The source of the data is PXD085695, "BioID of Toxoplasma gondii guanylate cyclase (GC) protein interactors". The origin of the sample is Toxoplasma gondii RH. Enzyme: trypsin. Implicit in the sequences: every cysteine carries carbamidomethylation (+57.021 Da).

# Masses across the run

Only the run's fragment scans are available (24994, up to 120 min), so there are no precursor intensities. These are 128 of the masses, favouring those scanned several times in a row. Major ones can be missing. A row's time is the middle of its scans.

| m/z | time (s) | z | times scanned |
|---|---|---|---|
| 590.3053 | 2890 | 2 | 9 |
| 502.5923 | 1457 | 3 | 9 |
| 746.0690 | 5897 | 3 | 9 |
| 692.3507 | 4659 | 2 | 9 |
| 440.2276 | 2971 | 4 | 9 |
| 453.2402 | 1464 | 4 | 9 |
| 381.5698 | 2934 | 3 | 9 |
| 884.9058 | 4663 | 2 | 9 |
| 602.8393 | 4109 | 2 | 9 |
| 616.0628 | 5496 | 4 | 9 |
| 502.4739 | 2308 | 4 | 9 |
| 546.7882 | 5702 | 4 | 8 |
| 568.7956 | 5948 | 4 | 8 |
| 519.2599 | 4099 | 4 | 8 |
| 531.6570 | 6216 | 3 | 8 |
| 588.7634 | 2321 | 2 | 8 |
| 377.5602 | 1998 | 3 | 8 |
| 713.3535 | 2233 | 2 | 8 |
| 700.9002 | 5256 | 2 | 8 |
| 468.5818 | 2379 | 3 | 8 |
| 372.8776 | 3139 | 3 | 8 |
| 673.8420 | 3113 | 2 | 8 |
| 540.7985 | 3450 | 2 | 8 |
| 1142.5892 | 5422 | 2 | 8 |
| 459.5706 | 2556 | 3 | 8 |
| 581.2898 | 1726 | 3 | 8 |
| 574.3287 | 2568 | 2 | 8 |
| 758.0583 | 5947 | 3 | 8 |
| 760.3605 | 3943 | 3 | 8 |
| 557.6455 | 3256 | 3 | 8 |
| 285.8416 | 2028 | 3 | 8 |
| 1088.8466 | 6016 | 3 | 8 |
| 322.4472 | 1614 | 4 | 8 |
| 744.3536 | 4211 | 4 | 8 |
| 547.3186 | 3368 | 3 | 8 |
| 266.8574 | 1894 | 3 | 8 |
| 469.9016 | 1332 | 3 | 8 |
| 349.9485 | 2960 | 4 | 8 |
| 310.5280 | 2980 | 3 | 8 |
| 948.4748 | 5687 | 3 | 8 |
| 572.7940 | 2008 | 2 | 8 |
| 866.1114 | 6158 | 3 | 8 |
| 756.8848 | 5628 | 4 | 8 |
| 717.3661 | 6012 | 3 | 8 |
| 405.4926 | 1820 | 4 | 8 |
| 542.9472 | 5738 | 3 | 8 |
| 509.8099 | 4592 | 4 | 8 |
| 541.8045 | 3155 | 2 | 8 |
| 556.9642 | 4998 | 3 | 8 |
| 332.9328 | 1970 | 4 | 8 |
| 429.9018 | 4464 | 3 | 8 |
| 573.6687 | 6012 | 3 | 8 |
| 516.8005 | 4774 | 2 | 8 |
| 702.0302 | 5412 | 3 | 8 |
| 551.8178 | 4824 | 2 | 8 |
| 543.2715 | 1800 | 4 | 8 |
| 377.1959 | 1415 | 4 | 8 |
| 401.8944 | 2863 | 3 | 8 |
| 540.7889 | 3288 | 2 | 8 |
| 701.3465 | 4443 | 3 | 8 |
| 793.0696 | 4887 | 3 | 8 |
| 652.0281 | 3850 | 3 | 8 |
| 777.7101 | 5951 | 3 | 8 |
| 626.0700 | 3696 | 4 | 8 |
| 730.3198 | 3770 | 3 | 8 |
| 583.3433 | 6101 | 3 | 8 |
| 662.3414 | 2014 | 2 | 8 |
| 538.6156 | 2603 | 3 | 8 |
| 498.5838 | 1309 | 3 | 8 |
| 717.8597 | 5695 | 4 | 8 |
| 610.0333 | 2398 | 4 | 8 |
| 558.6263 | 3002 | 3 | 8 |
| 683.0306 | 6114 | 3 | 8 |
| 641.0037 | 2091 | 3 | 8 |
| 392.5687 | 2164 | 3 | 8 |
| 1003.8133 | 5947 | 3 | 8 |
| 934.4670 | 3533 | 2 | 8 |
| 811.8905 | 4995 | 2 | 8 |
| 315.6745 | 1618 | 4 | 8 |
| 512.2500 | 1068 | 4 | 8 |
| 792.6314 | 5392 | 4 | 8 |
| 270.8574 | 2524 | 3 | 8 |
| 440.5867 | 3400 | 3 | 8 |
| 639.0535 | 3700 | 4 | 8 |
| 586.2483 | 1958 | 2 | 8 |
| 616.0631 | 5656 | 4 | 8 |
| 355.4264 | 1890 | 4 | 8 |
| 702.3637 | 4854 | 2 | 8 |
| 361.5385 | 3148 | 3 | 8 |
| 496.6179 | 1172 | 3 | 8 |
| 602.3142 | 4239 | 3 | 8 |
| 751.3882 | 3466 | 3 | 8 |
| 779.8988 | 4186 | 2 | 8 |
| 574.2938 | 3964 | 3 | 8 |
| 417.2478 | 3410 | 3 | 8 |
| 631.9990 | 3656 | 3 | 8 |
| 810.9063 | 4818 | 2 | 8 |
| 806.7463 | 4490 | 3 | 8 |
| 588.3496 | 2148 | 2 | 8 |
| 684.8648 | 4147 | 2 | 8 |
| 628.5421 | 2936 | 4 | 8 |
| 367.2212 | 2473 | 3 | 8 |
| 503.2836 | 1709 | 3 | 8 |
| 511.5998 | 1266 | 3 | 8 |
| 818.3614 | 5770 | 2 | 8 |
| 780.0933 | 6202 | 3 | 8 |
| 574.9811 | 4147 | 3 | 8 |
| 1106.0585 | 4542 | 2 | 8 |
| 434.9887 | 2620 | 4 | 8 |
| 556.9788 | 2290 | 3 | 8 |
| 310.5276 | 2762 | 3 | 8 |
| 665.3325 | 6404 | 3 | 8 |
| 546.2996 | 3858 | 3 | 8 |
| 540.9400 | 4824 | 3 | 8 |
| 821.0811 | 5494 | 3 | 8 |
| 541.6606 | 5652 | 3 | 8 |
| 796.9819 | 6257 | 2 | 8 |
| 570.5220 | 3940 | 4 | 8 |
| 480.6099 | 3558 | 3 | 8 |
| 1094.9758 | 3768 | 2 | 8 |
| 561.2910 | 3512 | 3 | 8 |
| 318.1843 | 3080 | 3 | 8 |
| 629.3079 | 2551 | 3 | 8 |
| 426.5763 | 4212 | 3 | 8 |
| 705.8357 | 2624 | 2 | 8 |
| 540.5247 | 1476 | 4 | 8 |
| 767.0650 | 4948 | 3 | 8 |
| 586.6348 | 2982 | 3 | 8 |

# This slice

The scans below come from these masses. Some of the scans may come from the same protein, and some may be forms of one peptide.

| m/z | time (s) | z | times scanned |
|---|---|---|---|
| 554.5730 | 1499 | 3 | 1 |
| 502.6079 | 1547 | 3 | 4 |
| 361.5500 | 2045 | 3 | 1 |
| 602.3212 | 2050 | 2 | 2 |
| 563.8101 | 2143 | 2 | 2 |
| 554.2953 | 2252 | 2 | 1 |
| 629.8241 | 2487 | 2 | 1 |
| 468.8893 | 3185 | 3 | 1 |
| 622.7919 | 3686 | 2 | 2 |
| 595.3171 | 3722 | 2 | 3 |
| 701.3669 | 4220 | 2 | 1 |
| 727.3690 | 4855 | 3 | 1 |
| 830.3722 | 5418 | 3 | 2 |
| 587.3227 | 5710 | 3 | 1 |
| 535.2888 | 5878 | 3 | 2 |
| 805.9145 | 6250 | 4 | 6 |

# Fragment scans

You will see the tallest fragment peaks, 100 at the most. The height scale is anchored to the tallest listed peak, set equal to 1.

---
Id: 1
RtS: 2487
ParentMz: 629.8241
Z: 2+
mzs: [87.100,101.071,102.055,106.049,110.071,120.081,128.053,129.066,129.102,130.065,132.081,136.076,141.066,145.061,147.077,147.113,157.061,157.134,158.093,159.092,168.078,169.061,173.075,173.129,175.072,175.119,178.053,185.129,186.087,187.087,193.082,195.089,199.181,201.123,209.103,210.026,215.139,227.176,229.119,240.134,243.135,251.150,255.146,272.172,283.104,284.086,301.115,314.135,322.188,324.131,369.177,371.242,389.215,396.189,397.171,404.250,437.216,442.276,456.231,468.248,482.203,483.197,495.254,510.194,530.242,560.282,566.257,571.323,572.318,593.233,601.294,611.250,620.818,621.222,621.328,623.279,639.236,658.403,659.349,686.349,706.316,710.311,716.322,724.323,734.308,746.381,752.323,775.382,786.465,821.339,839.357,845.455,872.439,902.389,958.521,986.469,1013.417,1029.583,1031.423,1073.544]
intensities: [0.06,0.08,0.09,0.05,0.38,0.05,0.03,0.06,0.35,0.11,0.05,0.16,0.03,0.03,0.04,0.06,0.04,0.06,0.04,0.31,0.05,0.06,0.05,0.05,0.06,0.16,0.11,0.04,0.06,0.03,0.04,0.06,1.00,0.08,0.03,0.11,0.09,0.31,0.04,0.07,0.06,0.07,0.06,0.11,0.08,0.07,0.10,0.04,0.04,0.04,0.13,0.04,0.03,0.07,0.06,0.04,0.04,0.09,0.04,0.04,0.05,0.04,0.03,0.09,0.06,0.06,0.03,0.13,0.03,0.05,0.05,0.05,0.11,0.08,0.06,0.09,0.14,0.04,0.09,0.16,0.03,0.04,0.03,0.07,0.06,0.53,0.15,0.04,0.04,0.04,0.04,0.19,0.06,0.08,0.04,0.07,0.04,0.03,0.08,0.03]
Possible identities:
- QGDLVSENAGLR	very strong
From: Leucine rich repeat protein (BN1205_097430, B6K924)
Annotated peaks:
746.381  y7
845.455  y8
175.119  y1
620.818  p-H2O²⁺
301.115  b3
102.055  imm(E)
659.349  y6
283.104  b3-H2O
101.071  a1
396.189  b4-H2O
284.086  b3-NH3
397.171  b4-NH3
186.087  b2
169.061  b2-NH3
168.078  b2-H2O
158.093  a2
495.254  b5-H2O
Looks chimeric with: EKGEKDGGVGGWDEAVPR (3+), giving y2 272.172, y3 371.242, y4 442.276, y5 571.323, y6 686.349, y9 986.469

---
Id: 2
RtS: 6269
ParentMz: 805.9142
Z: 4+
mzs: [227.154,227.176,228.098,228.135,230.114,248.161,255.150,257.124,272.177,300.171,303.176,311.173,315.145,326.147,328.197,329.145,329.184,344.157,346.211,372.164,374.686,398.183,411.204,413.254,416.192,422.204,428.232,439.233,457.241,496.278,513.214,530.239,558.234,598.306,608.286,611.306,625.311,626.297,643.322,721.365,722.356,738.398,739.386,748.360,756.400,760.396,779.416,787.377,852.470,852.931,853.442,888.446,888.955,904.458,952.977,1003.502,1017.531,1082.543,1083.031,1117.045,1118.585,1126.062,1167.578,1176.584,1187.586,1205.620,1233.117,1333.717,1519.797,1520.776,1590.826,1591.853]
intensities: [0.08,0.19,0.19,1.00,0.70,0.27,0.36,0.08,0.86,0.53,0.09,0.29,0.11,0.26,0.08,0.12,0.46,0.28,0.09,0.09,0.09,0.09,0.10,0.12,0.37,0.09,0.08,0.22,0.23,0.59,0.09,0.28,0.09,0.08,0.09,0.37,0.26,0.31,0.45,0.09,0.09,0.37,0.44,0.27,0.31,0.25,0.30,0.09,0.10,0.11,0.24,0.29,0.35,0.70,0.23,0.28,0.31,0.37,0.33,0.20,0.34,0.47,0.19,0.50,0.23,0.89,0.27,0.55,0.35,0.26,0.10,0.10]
Possible identities:
- INTQWLLTSGTTEANAWKSTLVGHDTFTK	very strong
From: Streptavidin (P22629, Streptomyces avidinii), a common contaminant
Annotated peaks:
228.135  b2
1205.620  y11
272.177  int(WL-CO)
230.114  int(TQ)
904.458  y8
496.278  y4
1333.717  y12
300.171  int(WL)
1176.584  y22²⁺
1126.062  y21²⁺
329.184  b3
643.322  b5
739.386  b6-NH3
416.192  int(TQW)
611.306  y5
1082.543  y20²⁺
738.398  b6-H2O
1519.797  y13
888.955  y16²⁺ isotope
1118.585  y10
1017.531  y9
756.400  b6
626.297  b5-NH3
311.173  b3-H2O
888.446  y16²⁺
1003.502  y18²⁺
344.157  int(NTQ)
530.239  int(NTQW)
248.161  y2
748.360  y6
1233.117  y23²⁺
326.147  int(NTQ-H2O)
625.311  b5-H2O
760.396  y13²⁺
952.977  y17²⁺
457.241  b4
1187.586  y11-H2O
439.233  b4-H2O
1117.045  y21-H2O²⁺
1167.578  y22-H2O²⁺
227.176  int(LL)
413.254  int(WLL)
852.931  y15²⁺
315.145  int(QW)
852.470  b7-NH3
1590.826  y14
374.686  y6²⁺
787.377  y7-H2O
398.183  int(TQW-H2O)
428.232  int(QWL)
257.124  int(ANA)

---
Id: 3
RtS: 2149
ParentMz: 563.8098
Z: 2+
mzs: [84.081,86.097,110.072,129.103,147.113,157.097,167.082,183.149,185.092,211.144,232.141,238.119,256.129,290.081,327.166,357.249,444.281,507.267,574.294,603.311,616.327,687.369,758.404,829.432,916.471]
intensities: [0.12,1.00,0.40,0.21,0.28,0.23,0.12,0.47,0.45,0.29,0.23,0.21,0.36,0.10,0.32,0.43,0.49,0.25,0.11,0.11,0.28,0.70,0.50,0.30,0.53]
Possible identities:
- IPSAAAGDSPIK	very strong
From: Microneme protein 21 (TGRH88_042550, A0A7J6K0L7)
Annotated peaks:
86.097  imm(L/I)
687.369  y7
916.471  y10
758.404  y8
444.281  y4
183.149  a2
185.092  int(PS)
357.249  y3
256.129  int(PSA)
327.166  int(PSAA)
829.432  y9
211.144  b2
616.327  y6
147.113  y1
507.267  y11²⁺
157.097  int(PS-CO)
129.103  y1-H2O
238.119  int(PSA-H2O)
84.081  imm(K-NH3)
167.082  int(PS-H2O)

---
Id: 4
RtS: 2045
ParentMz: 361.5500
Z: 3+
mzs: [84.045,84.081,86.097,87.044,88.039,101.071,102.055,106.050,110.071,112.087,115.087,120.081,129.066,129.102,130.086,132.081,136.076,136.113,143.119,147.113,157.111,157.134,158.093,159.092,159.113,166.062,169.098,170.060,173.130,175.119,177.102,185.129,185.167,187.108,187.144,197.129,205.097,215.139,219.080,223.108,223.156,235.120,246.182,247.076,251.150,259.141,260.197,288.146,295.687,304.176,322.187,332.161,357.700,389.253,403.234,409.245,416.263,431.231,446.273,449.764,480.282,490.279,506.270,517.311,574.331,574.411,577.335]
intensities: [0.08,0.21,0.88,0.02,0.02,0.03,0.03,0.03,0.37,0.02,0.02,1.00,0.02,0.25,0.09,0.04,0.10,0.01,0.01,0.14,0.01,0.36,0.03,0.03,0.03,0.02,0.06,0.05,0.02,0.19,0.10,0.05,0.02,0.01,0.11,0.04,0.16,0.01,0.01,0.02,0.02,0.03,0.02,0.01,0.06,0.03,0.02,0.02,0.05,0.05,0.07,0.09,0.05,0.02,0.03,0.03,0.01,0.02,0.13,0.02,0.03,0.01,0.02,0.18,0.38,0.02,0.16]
Possible identities:
- AIALHPAYVK	very strong
From: TPR domain-containing protein (BN1205_002380, B6KHF9)
Annotated peaks:
86.097  imm(L/I)
110.071  imm(H)
157.134  a2
129.102  y1-H2O
84.081  imm(K-NH3)
577.335  y5
147.113  y1
136.076  imm(Y)
130.086  y1-NH3
332.161  int(PAY)
322.187  int(ALH)
185.129  b2
357.700  y6²⁺
480.282  y4
409.245  y3
431.231  int(PAYV)
246.182  y2
449.764  y8²⁺

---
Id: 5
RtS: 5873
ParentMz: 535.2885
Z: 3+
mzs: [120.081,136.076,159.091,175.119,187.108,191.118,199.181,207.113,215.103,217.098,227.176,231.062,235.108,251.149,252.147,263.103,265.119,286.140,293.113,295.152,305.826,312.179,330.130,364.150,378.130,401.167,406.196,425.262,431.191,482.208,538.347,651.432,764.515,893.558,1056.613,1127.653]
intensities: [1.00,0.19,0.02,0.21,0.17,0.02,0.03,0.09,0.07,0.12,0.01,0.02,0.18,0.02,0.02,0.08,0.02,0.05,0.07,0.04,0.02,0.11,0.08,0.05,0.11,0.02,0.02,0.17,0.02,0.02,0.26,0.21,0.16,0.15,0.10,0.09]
Possible identities:
- FDDVAYELLLLHR	very strong
From: RNA helicase-1 (BN1205_105920, B6KVH6)
Annotated peaks:
120.081  imm(F)
538.347  y4
651.432  y5
175.119  y1
136.076  imm(Y)
235.108  a2
187.108  int(DV-CO)
425.262  y3
764.515  y6
893.558  y7
312.179  y2
378.130  b3
1056.613  y8
1127.653  y9
330.130  int(DDV)
263.103  b2
293.113  int(YE)
215.103  int(DV)
286.140  int(DVA)
364.150  int(AYE)
295.152  y2-NH3
199.181  int(LL-CO)
401.167  int(DDVA)
265.119  int(YE-CO)
406.196  int(YEL)
251.149  int(LH)
231.062  int(DD)
227.176  int(LL)

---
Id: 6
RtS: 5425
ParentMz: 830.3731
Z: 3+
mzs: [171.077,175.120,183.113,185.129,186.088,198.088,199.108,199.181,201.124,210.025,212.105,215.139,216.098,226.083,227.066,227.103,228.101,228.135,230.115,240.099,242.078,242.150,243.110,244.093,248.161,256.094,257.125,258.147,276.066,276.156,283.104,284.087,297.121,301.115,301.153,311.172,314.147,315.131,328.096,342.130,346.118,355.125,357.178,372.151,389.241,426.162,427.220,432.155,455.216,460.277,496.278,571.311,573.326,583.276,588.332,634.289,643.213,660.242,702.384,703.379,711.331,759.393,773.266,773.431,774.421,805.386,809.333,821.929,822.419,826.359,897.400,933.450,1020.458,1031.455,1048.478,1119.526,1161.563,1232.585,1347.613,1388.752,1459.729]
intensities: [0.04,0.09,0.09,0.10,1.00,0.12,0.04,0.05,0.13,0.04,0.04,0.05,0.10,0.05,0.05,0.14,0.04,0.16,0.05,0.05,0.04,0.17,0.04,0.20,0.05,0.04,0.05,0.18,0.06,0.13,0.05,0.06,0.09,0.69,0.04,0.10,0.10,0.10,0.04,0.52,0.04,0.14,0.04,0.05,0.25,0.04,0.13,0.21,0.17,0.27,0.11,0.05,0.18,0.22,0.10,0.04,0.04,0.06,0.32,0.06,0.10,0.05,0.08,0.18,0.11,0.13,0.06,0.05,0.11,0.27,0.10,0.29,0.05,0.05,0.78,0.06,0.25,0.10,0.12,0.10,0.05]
Possible identities:
- NADMPEDLQQDAIDCANQALEK	very strong
From: Dynein light chain (TGVEG_223000, B9QHI3)
Annotated peaks:
186.088  b2
1048.478  y9
301.115  b3
342.130  int(PED)
702.384  y6
933.450  y8
460.277  y4
1161.563  y10
389.241  y3
583.276  int(PEDLQ)
432.155  b4
244.093  int(QD)
258.147  y2-H2O
242.150  int(LQ)
455.216  int(PEDL)
227.103  int(PE)
276.156  y2
1347.613  y12
315.131  int(QDA)
711.331  int(PEDLQQ)
1232.585  y11
314.147  int(ANQ)
588.332  y5
185.129  int(AI)
216.098  int(QD-CO)
773.266  b7
284.087  b3-NH3
276.066  int(DC)
1020.458  y18-H2O²⁺
283.104  b3-H2O
257.125  int(QQ)
1031.455  y9-NH3
571.311  y5-NH3
372.151  int(QQD)
199.108  int(PE-CO)
243.110  int(NQ)
357.178  int(DLQ)
346.118  int(CAN)

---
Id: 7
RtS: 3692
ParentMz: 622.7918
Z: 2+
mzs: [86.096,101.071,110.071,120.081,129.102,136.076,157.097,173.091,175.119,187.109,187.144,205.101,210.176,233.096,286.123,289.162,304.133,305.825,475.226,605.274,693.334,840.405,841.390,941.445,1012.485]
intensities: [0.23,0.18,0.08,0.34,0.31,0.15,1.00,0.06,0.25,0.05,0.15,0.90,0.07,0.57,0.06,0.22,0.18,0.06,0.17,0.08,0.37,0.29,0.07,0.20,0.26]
Possible identities:
- TMATFAFGENR	very strong
From: Microneme protein 21 (TGRH88_042550, A0A7J6K0L7)
Annotated peaks:
205.101  a2
233.096  b2
693.334  y6
120.081  imm(F)
840.405  y7
1012.485  y9
175.119  y1
289.162  y2
941.445  y8
304.133  b3
475.226  y4
605.274  b6-H2O
286.123  b3-H2O
173.091  int(AT)

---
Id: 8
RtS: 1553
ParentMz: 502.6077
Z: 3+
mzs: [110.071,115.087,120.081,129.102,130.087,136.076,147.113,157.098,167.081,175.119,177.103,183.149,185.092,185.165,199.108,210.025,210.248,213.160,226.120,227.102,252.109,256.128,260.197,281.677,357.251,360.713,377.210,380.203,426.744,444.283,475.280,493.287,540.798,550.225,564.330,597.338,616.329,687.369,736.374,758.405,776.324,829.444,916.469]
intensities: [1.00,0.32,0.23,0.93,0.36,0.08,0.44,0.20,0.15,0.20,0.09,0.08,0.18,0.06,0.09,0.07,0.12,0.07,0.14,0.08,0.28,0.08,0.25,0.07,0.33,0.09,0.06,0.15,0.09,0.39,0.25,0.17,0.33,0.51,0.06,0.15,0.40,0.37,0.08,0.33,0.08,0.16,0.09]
Compared with scan 3, this peptide measures about 379.20 Da heavier. The peaks in common include that scan's y1, y3, y4, y6, y7, y8, y9 and y10.
Possible identities:
- HNKIPSAAAGDSPIK	very strong
From: Microneme protein 21 (TGRH88_042550, A0A7J6K0L7)
Annotated peaks:
110.071  imm(H)
129.102  y1-H2O
147.113  y1
616.329  y6
444.283  y4
687.369  y7
130.087  y1-NH3
357.251  y3
758.405  y8
252.109  b2
260.197  y2
475.280  b4-H2O
157.098  int(PS-CO)
185.092  int(PS)
493.287  b4
829.444  y9
167.081  int(PS-H2O)
380.203  b3
916.469  y10
256.128  int(PSA)

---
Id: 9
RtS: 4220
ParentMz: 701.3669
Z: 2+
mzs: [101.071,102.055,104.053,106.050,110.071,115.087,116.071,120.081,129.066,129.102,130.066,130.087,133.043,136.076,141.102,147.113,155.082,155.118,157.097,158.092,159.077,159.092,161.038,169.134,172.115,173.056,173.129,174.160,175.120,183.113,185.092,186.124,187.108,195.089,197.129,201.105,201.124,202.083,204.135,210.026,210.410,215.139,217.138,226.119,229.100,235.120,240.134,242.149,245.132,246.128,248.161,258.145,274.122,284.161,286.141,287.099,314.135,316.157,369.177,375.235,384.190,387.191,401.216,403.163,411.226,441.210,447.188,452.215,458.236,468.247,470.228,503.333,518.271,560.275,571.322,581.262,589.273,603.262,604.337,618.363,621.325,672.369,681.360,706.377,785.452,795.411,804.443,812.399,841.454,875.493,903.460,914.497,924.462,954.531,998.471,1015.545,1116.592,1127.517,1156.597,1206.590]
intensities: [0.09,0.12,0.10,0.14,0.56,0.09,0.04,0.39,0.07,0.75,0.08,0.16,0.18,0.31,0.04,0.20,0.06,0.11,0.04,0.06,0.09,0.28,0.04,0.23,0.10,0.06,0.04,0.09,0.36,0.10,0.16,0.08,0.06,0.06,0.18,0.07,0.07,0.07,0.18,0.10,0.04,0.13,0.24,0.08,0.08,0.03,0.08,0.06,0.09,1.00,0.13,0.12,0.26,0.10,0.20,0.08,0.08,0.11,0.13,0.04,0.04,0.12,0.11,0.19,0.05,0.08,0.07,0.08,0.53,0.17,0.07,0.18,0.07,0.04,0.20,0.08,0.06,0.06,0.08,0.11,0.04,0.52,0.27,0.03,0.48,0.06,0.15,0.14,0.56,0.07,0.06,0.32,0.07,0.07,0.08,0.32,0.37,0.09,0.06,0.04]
Possible identities:
- DGITTEITLGPER	very strong
From: Actin like protein ALP1 (BN1205_070570, B6KS69)
Annotated peaks:
458.236  y4
672.369  y6
785.452  y7
1116.592  y10
175.120  y1
1015.545  y9
914.497  y8
286.141  b3
571.322  y5
369.177  b4-H2O
258.145  a3
387.191  b4
102.055  imm(E)
401.216  y3
441.210  y4-NH3
470.228  b5-H2O
158.092  y1-NH3
173.056  b2
384.190  y3-NH3
Looks chimeric with: CIEWMGGVGYTK (2+), giving y1 147.113, y2 248.161, b2 274.122, b3 403.163, y3 411.226, y4 468.247, y7 681.360, y8 812.399, y10 1127.517

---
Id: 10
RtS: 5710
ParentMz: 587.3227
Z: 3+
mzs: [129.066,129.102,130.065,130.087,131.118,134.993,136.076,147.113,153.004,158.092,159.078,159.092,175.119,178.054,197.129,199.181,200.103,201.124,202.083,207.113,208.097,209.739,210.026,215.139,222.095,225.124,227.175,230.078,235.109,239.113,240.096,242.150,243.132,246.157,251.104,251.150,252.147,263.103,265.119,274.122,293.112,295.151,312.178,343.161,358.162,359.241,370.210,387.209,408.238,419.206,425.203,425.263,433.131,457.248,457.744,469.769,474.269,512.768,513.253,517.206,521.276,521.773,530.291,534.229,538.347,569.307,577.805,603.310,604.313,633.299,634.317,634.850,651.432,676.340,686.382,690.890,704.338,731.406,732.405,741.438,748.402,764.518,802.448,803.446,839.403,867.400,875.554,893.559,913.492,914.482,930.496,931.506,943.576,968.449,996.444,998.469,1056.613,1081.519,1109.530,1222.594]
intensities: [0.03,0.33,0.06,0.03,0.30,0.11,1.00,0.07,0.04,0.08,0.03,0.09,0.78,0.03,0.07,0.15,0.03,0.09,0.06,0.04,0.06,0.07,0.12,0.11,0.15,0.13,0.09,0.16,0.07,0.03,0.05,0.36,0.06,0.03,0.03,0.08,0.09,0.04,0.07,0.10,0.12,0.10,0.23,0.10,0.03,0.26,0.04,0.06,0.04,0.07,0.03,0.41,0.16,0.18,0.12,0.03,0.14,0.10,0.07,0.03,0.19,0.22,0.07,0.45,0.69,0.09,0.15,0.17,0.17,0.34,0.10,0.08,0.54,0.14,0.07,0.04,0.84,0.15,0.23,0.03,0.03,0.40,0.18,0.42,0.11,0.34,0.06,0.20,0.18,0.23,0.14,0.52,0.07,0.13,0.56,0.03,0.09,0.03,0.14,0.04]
Compared with scan 5, this peptide measures about 156.10 Da heavier. The peaks in common include scan 5's y1, y2, y3, y4, y5, y6, y7 and y8. Shifted by that mass: that scan's b2 to 419.206 (b3 here), b3 to 534.229 (b4 here).
Possible identities:
- RFDDVAYELLLLHR	very strong
From: RNA helicase-1 (BN1205_105920, B6KVH6)
Annotated peaks:
136.076  imm(Y)
704.338  b6
175.119  y1
538.347  y4
996.444  b8
651.432  y5
534.229  b4
425.263  y3
764.518  y6
867.400  b7
633.299  b5
312.178  y2
893.559  y7
199.181  int(LL-CO)
1109.530  b9
676.340  a6
225.124  int(EL-H2O)
968.449  a8
293.112  int(YE)
839.403  a7
215.139  int(EL-CO)
295.151  y2-NH3
227.175  int(LL)
1056.613  y8
158.092  y1-NH3
251.150  int(LH)
419.206  b3
265.119  int(YE-CO)
235.109  int(AY)
875.554  y7-H2O
243.132  int(EL)
207.113  int(AY-CO)
263.103  int(FD)
408.238  y3-NH3
517.206  b4-NH3
425.203  b7-H2O²⁺

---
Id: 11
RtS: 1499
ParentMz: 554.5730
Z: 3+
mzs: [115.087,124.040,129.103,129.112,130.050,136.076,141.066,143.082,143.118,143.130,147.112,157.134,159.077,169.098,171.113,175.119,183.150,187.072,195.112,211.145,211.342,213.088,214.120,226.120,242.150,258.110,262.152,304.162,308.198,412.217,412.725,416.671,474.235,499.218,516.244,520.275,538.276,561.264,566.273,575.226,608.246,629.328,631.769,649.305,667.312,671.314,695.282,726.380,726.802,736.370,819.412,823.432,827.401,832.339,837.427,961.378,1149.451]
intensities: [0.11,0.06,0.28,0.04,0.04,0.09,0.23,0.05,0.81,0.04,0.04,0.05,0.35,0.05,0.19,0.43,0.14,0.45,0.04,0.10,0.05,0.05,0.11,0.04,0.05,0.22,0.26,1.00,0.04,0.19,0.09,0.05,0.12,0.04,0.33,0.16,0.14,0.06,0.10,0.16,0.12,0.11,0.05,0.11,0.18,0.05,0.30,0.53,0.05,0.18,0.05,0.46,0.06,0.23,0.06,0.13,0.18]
Possible identities:
- GEAAALGMEHSSCGER	very strong
From: Putative transmembrane protein (BN1205_045810, B9QFL1)
Annotated peaks:
304.162  y2
187.072  b2
175.119  y1
159.077  a2
695.282  y6
832.339  y7
258.110  b3
1149.451  y10
575.226  y10²⁺
961.378  y8
608.246  y5
214.120  int(AAA)
416.671  y7²⁺
631.769  y11²⁺
242.150  int(ALG)
129.112  imm(R)
Looks chimeric with: AVGGKGEHTPPLPDER (3+), giving b2 171.113, y4 516.244, y5 629.328, y6 726.380, y7 823.432, b9 837.427

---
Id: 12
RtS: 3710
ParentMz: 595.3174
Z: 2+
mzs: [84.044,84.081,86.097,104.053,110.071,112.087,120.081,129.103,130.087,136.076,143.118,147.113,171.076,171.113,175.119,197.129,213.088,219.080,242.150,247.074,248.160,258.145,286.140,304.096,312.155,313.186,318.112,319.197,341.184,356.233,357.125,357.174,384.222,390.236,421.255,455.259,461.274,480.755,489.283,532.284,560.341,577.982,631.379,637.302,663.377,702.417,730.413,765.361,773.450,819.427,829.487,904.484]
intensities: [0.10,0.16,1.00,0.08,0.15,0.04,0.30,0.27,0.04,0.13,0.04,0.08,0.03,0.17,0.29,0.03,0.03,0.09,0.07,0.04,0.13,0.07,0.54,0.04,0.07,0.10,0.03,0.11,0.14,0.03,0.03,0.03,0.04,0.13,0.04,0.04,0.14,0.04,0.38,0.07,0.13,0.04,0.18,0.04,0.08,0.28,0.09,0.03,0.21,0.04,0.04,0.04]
Possible identities:
- LGDMAAAVAAATK	very strong
From: Microneme protein 21 (TGRH88_042550, A0A7J6K0L7)
Annotated peaks:
86.097  imm(L/I)
286.140  b3
702.417  y8
129.103  y1-H2O
773.450  y9
631.379  y7
171.113  b2
84.081  imm(K-NH3)
461.274  y5
390.236  y4
560.341  y6
248.160  y2
319.197  y3
313.186  int(AAAV)
219.080  int(DM-CO)
147.113  y1
104.053  imm(M)
258.145  a3
242.150  int(AAV)
247.074  int(DM)
304.096  int(GDM)
130.087  y1-NH3
904.484  y10
143.118  a2
318.112  int(DMA)

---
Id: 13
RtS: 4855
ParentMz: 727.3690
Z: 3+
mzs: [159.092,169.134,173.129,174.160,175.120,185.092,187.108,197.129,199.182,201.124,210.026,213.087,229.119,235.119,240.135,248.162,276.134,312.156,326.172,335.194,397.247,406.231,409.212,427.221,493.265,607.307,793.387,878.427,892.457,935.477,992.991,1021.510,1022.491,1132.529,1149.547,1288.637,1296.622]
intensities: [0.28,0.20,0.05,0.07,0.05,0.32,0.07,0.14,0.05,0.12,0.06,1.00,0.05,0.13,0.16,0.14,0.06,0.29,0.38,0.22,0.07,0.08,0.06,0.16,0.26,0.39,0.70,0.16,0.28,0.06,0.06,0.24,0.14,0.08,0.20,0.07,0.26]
Possible identities:
- VPDLTTEKFQEVWNSASTK	very strong
From: Microneme protein 21 (TGRH88_042550, A0A7J6K0L7)
Annotated peaks:
213.087  int(PD)
793.387  y7
607.307  y6
326.172  int(PDL)
185.092  int(PD-CO)
312.156  b3
159.092  y3-H2O²⁺
892.457  y8
493.265  y5
1296.622  y11
1021.510  y9
335.194  y3
1149.547  y10
169.134  a2
427.221  int(PDLT)
878.427  y15²⁺
197.129  b2
248.162  y2
201.124  int(DL-CO)
406.231  y4
1132.529  y10-NH3
1288.637  b11
276.134  int(FQ)
229.119  int(DL)

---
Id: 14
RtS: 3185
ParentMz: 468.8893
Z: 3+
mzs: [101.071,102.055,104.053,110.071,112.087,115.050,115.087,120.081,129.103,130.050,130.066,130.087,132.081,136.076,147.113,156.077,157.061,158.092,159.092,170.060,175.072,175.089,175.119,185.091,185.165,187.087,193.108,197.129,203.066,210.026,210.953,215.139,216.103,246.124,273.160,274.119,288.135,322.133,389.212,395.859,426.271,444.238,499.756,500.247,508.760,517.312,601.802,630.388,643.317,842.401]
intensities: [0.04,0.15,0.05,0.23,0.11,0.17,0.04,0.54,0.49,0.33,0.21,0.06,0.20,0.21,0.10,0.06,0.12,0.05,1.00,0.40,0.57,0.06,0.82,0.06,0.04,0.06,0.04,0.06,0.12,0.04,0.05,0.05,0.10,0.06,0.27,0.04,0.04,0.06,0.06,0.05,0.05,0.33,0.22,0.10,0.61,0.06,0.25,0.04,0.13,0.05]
Possible identities:
- DSWENLDRVDR	very strong
From: Microneme protein 21 (TGRH88_042550, A0A7J6K0L7)
Annotated peaks:
159.092  imm(W)
175.119  y1
508.760  y8²⁺
175.072  a2
444.238  y7²⁺
273.160  y4²⁺
601.802  y9²⁺
499.756  y8-H2O²⁺
102.055  imm(E)
643.317  y5-NH3
203.066  b2
112.087  imm(R-NH3)
500.247  y8-NH3²⁺
246.124  int(SW-CO)
389.212  y3
158.092  y1-NH3
274.119  int(SW)

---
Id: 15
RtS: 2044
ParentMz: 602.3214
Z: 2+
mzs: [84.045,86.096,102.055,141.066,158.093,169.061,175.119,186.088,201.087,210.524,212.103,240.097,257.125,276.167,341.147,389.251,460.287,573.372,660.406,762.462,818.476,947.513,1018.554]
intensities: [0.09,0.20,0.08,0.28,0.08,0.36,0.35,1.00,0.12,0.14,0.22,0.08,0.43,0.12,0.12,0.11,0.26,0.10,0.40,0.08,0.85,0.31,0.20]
Possible identities:
- ANAEGTSLAITR	very strong
From: Mitochondrial association factor 1 form b1 (MAF1b1, A0A140H546)
Annotated peaks:
186.088  b2
818.476  y8
257.125  b3
660.406  y6
169.061  b2-NH3
175.119  y1
947.513  y9
460.287  y4
1018.554  y10
86.096  imm(L/I)
276.167  y2
201.087  int(AE)
389.251  y3
573.372  y5
84.045  imm(E-H2O)
158.093  a2
102.055  imm(E)
240.097  b3-NH3

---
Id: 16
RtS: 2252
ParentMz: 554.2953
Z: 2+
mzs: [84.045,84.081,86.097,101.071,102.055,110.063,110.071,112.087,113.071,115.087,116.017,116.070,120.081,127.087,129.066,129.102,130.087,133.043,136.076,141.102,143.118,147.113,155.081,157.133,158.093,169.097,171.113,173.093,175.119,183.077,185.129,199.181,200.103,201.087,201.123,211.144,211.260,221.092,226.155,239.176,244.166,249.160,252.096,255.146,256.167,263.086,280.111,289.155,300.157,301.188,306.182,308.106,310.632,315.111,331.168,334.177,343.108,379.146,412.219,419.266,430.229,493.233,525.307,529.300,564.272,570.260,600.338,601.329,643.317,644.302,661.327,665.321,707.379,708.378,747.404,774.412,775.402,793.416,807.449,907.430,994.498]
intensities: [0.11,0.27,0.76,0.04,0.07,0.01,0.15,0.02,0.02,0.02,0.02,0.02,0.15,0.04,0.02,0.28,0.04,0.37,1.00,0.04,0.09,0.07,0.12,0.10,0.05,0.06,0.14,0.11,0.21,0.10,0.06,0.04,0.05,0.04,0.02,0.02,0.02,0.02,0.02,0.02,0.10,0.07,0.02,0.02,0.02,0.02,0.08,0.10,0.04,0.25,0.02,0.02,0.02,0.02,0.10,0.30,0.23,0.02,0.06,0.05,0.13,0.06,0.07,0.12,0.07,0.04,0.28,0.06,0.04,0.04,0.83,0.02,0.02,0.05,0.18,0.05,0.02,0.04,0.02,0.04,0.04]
Possible identities:
- IGYLPASGSSR	very strong
From: Leucine rich repeat protein (BN1205_097430, B6K924)
Annotated peaks:
136.076  imm(Y)
661.327  y7
86.097  imm(L/I)
334.177  b3
175.119  y1
171.113  b2
331.168  y7²⁺
143.118  a2
564.272  y6
493.233  y5
169.097  int(PA)
774.412  y8
158.093  y1-NH3
141.102  int(PA-CO)
643.317  y7-H2O
644.302  y7-NH3
994.498  y10
112.087  imm(R-NH3)
306.182  a3
211.144  int(LP)
221.092  int(GY)
Looks chimeric with: EACFAVEGPK (2+), giving y1 147.113, b2 201.087, y2 244.166, y3 301.188, y4 430.229, y5 529.300, y6 600.338, y7 747.404, y8 907.430

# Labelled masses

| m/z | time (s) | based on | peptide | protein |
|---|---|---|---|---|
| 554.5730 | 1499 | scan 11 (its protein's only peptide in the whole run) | GEAAALGMEHSSCGER | Putative transmembrane protein (B9QFL1) (rests on one peptide) |
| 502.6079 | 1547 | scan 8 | HNKIPSAAAGDSPIK | TGRH88_042550 |
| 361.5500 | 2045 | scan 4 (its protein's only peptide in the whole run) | AIALHPAYVK | TPR domain-containing protein (B6KHF9) (rests on one peptide) |
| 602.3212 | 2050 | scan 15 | ANAEGTSLAITR | MAF1b1 |
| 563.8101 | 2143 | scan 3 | IPSAAAGDSPIK | TGRH88_042550 |
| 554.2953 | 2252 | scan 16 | IGYLPASGSSR | Leucine rich repeat protein (B6K924) |
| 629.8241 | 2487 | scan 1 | QGDLVSENAGLR | Leucine rich repeat protein (B6K924) |
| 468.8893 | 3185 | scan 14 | DSWENLDRVDR | TGRH88_042550 |
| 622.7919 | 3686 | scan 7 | TMATFAFGENR | TGRH88_042550 |
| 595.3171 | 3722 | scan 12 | LGDMAAAVAAATK | TGRH88_042550 |
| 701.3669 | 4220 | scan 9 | DGITTEITLGPER | Actin like protein ALP1 (B6KS69) |
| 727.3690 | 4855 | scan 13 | VPDLTTEKFQEVWNSASTK | TGRH88_042550 |
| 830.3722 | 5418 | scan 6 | NADMPEDLQQDAIDCANQALEK | Dynein light chain (B9QHI3) |
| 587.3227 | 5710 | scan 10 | RFDDVAYELLLLHR | RNA helicase-1 (B6KVH6) |
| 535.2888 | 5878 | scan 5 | FDDVAYELLLLHR | RNA helicase-1 (B6KVH6) |
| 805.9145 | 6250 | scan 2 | INTQWLLTSGTTEANAWKSTLVGHDTFTK | Streptavidin (P22629) of Streptomyces avidinii, a contaminant |

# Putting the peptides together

- Scans 1 and 16: 2 peptides of Leucine rich repeat protein (BN1205_097430, B6K924). These scans cover residues 1006-1016 and 1055-1066 of its 1687 residues.
- Scans 3, 7, 8, 12, 13 and 14: 6 peptides of Microneme protein 21 (TGRH88_042550, A0A7J6K0L7). These scans cover residues 79-93, 241-259, 283-293, 310-320 and 323-335 of its 347 residues.
- Scans 5 and 10: 2 peptides of RNA helicase-1 (BN1205_105920, B6KVH6). These scans cover residues 437-450 of its 479 residues.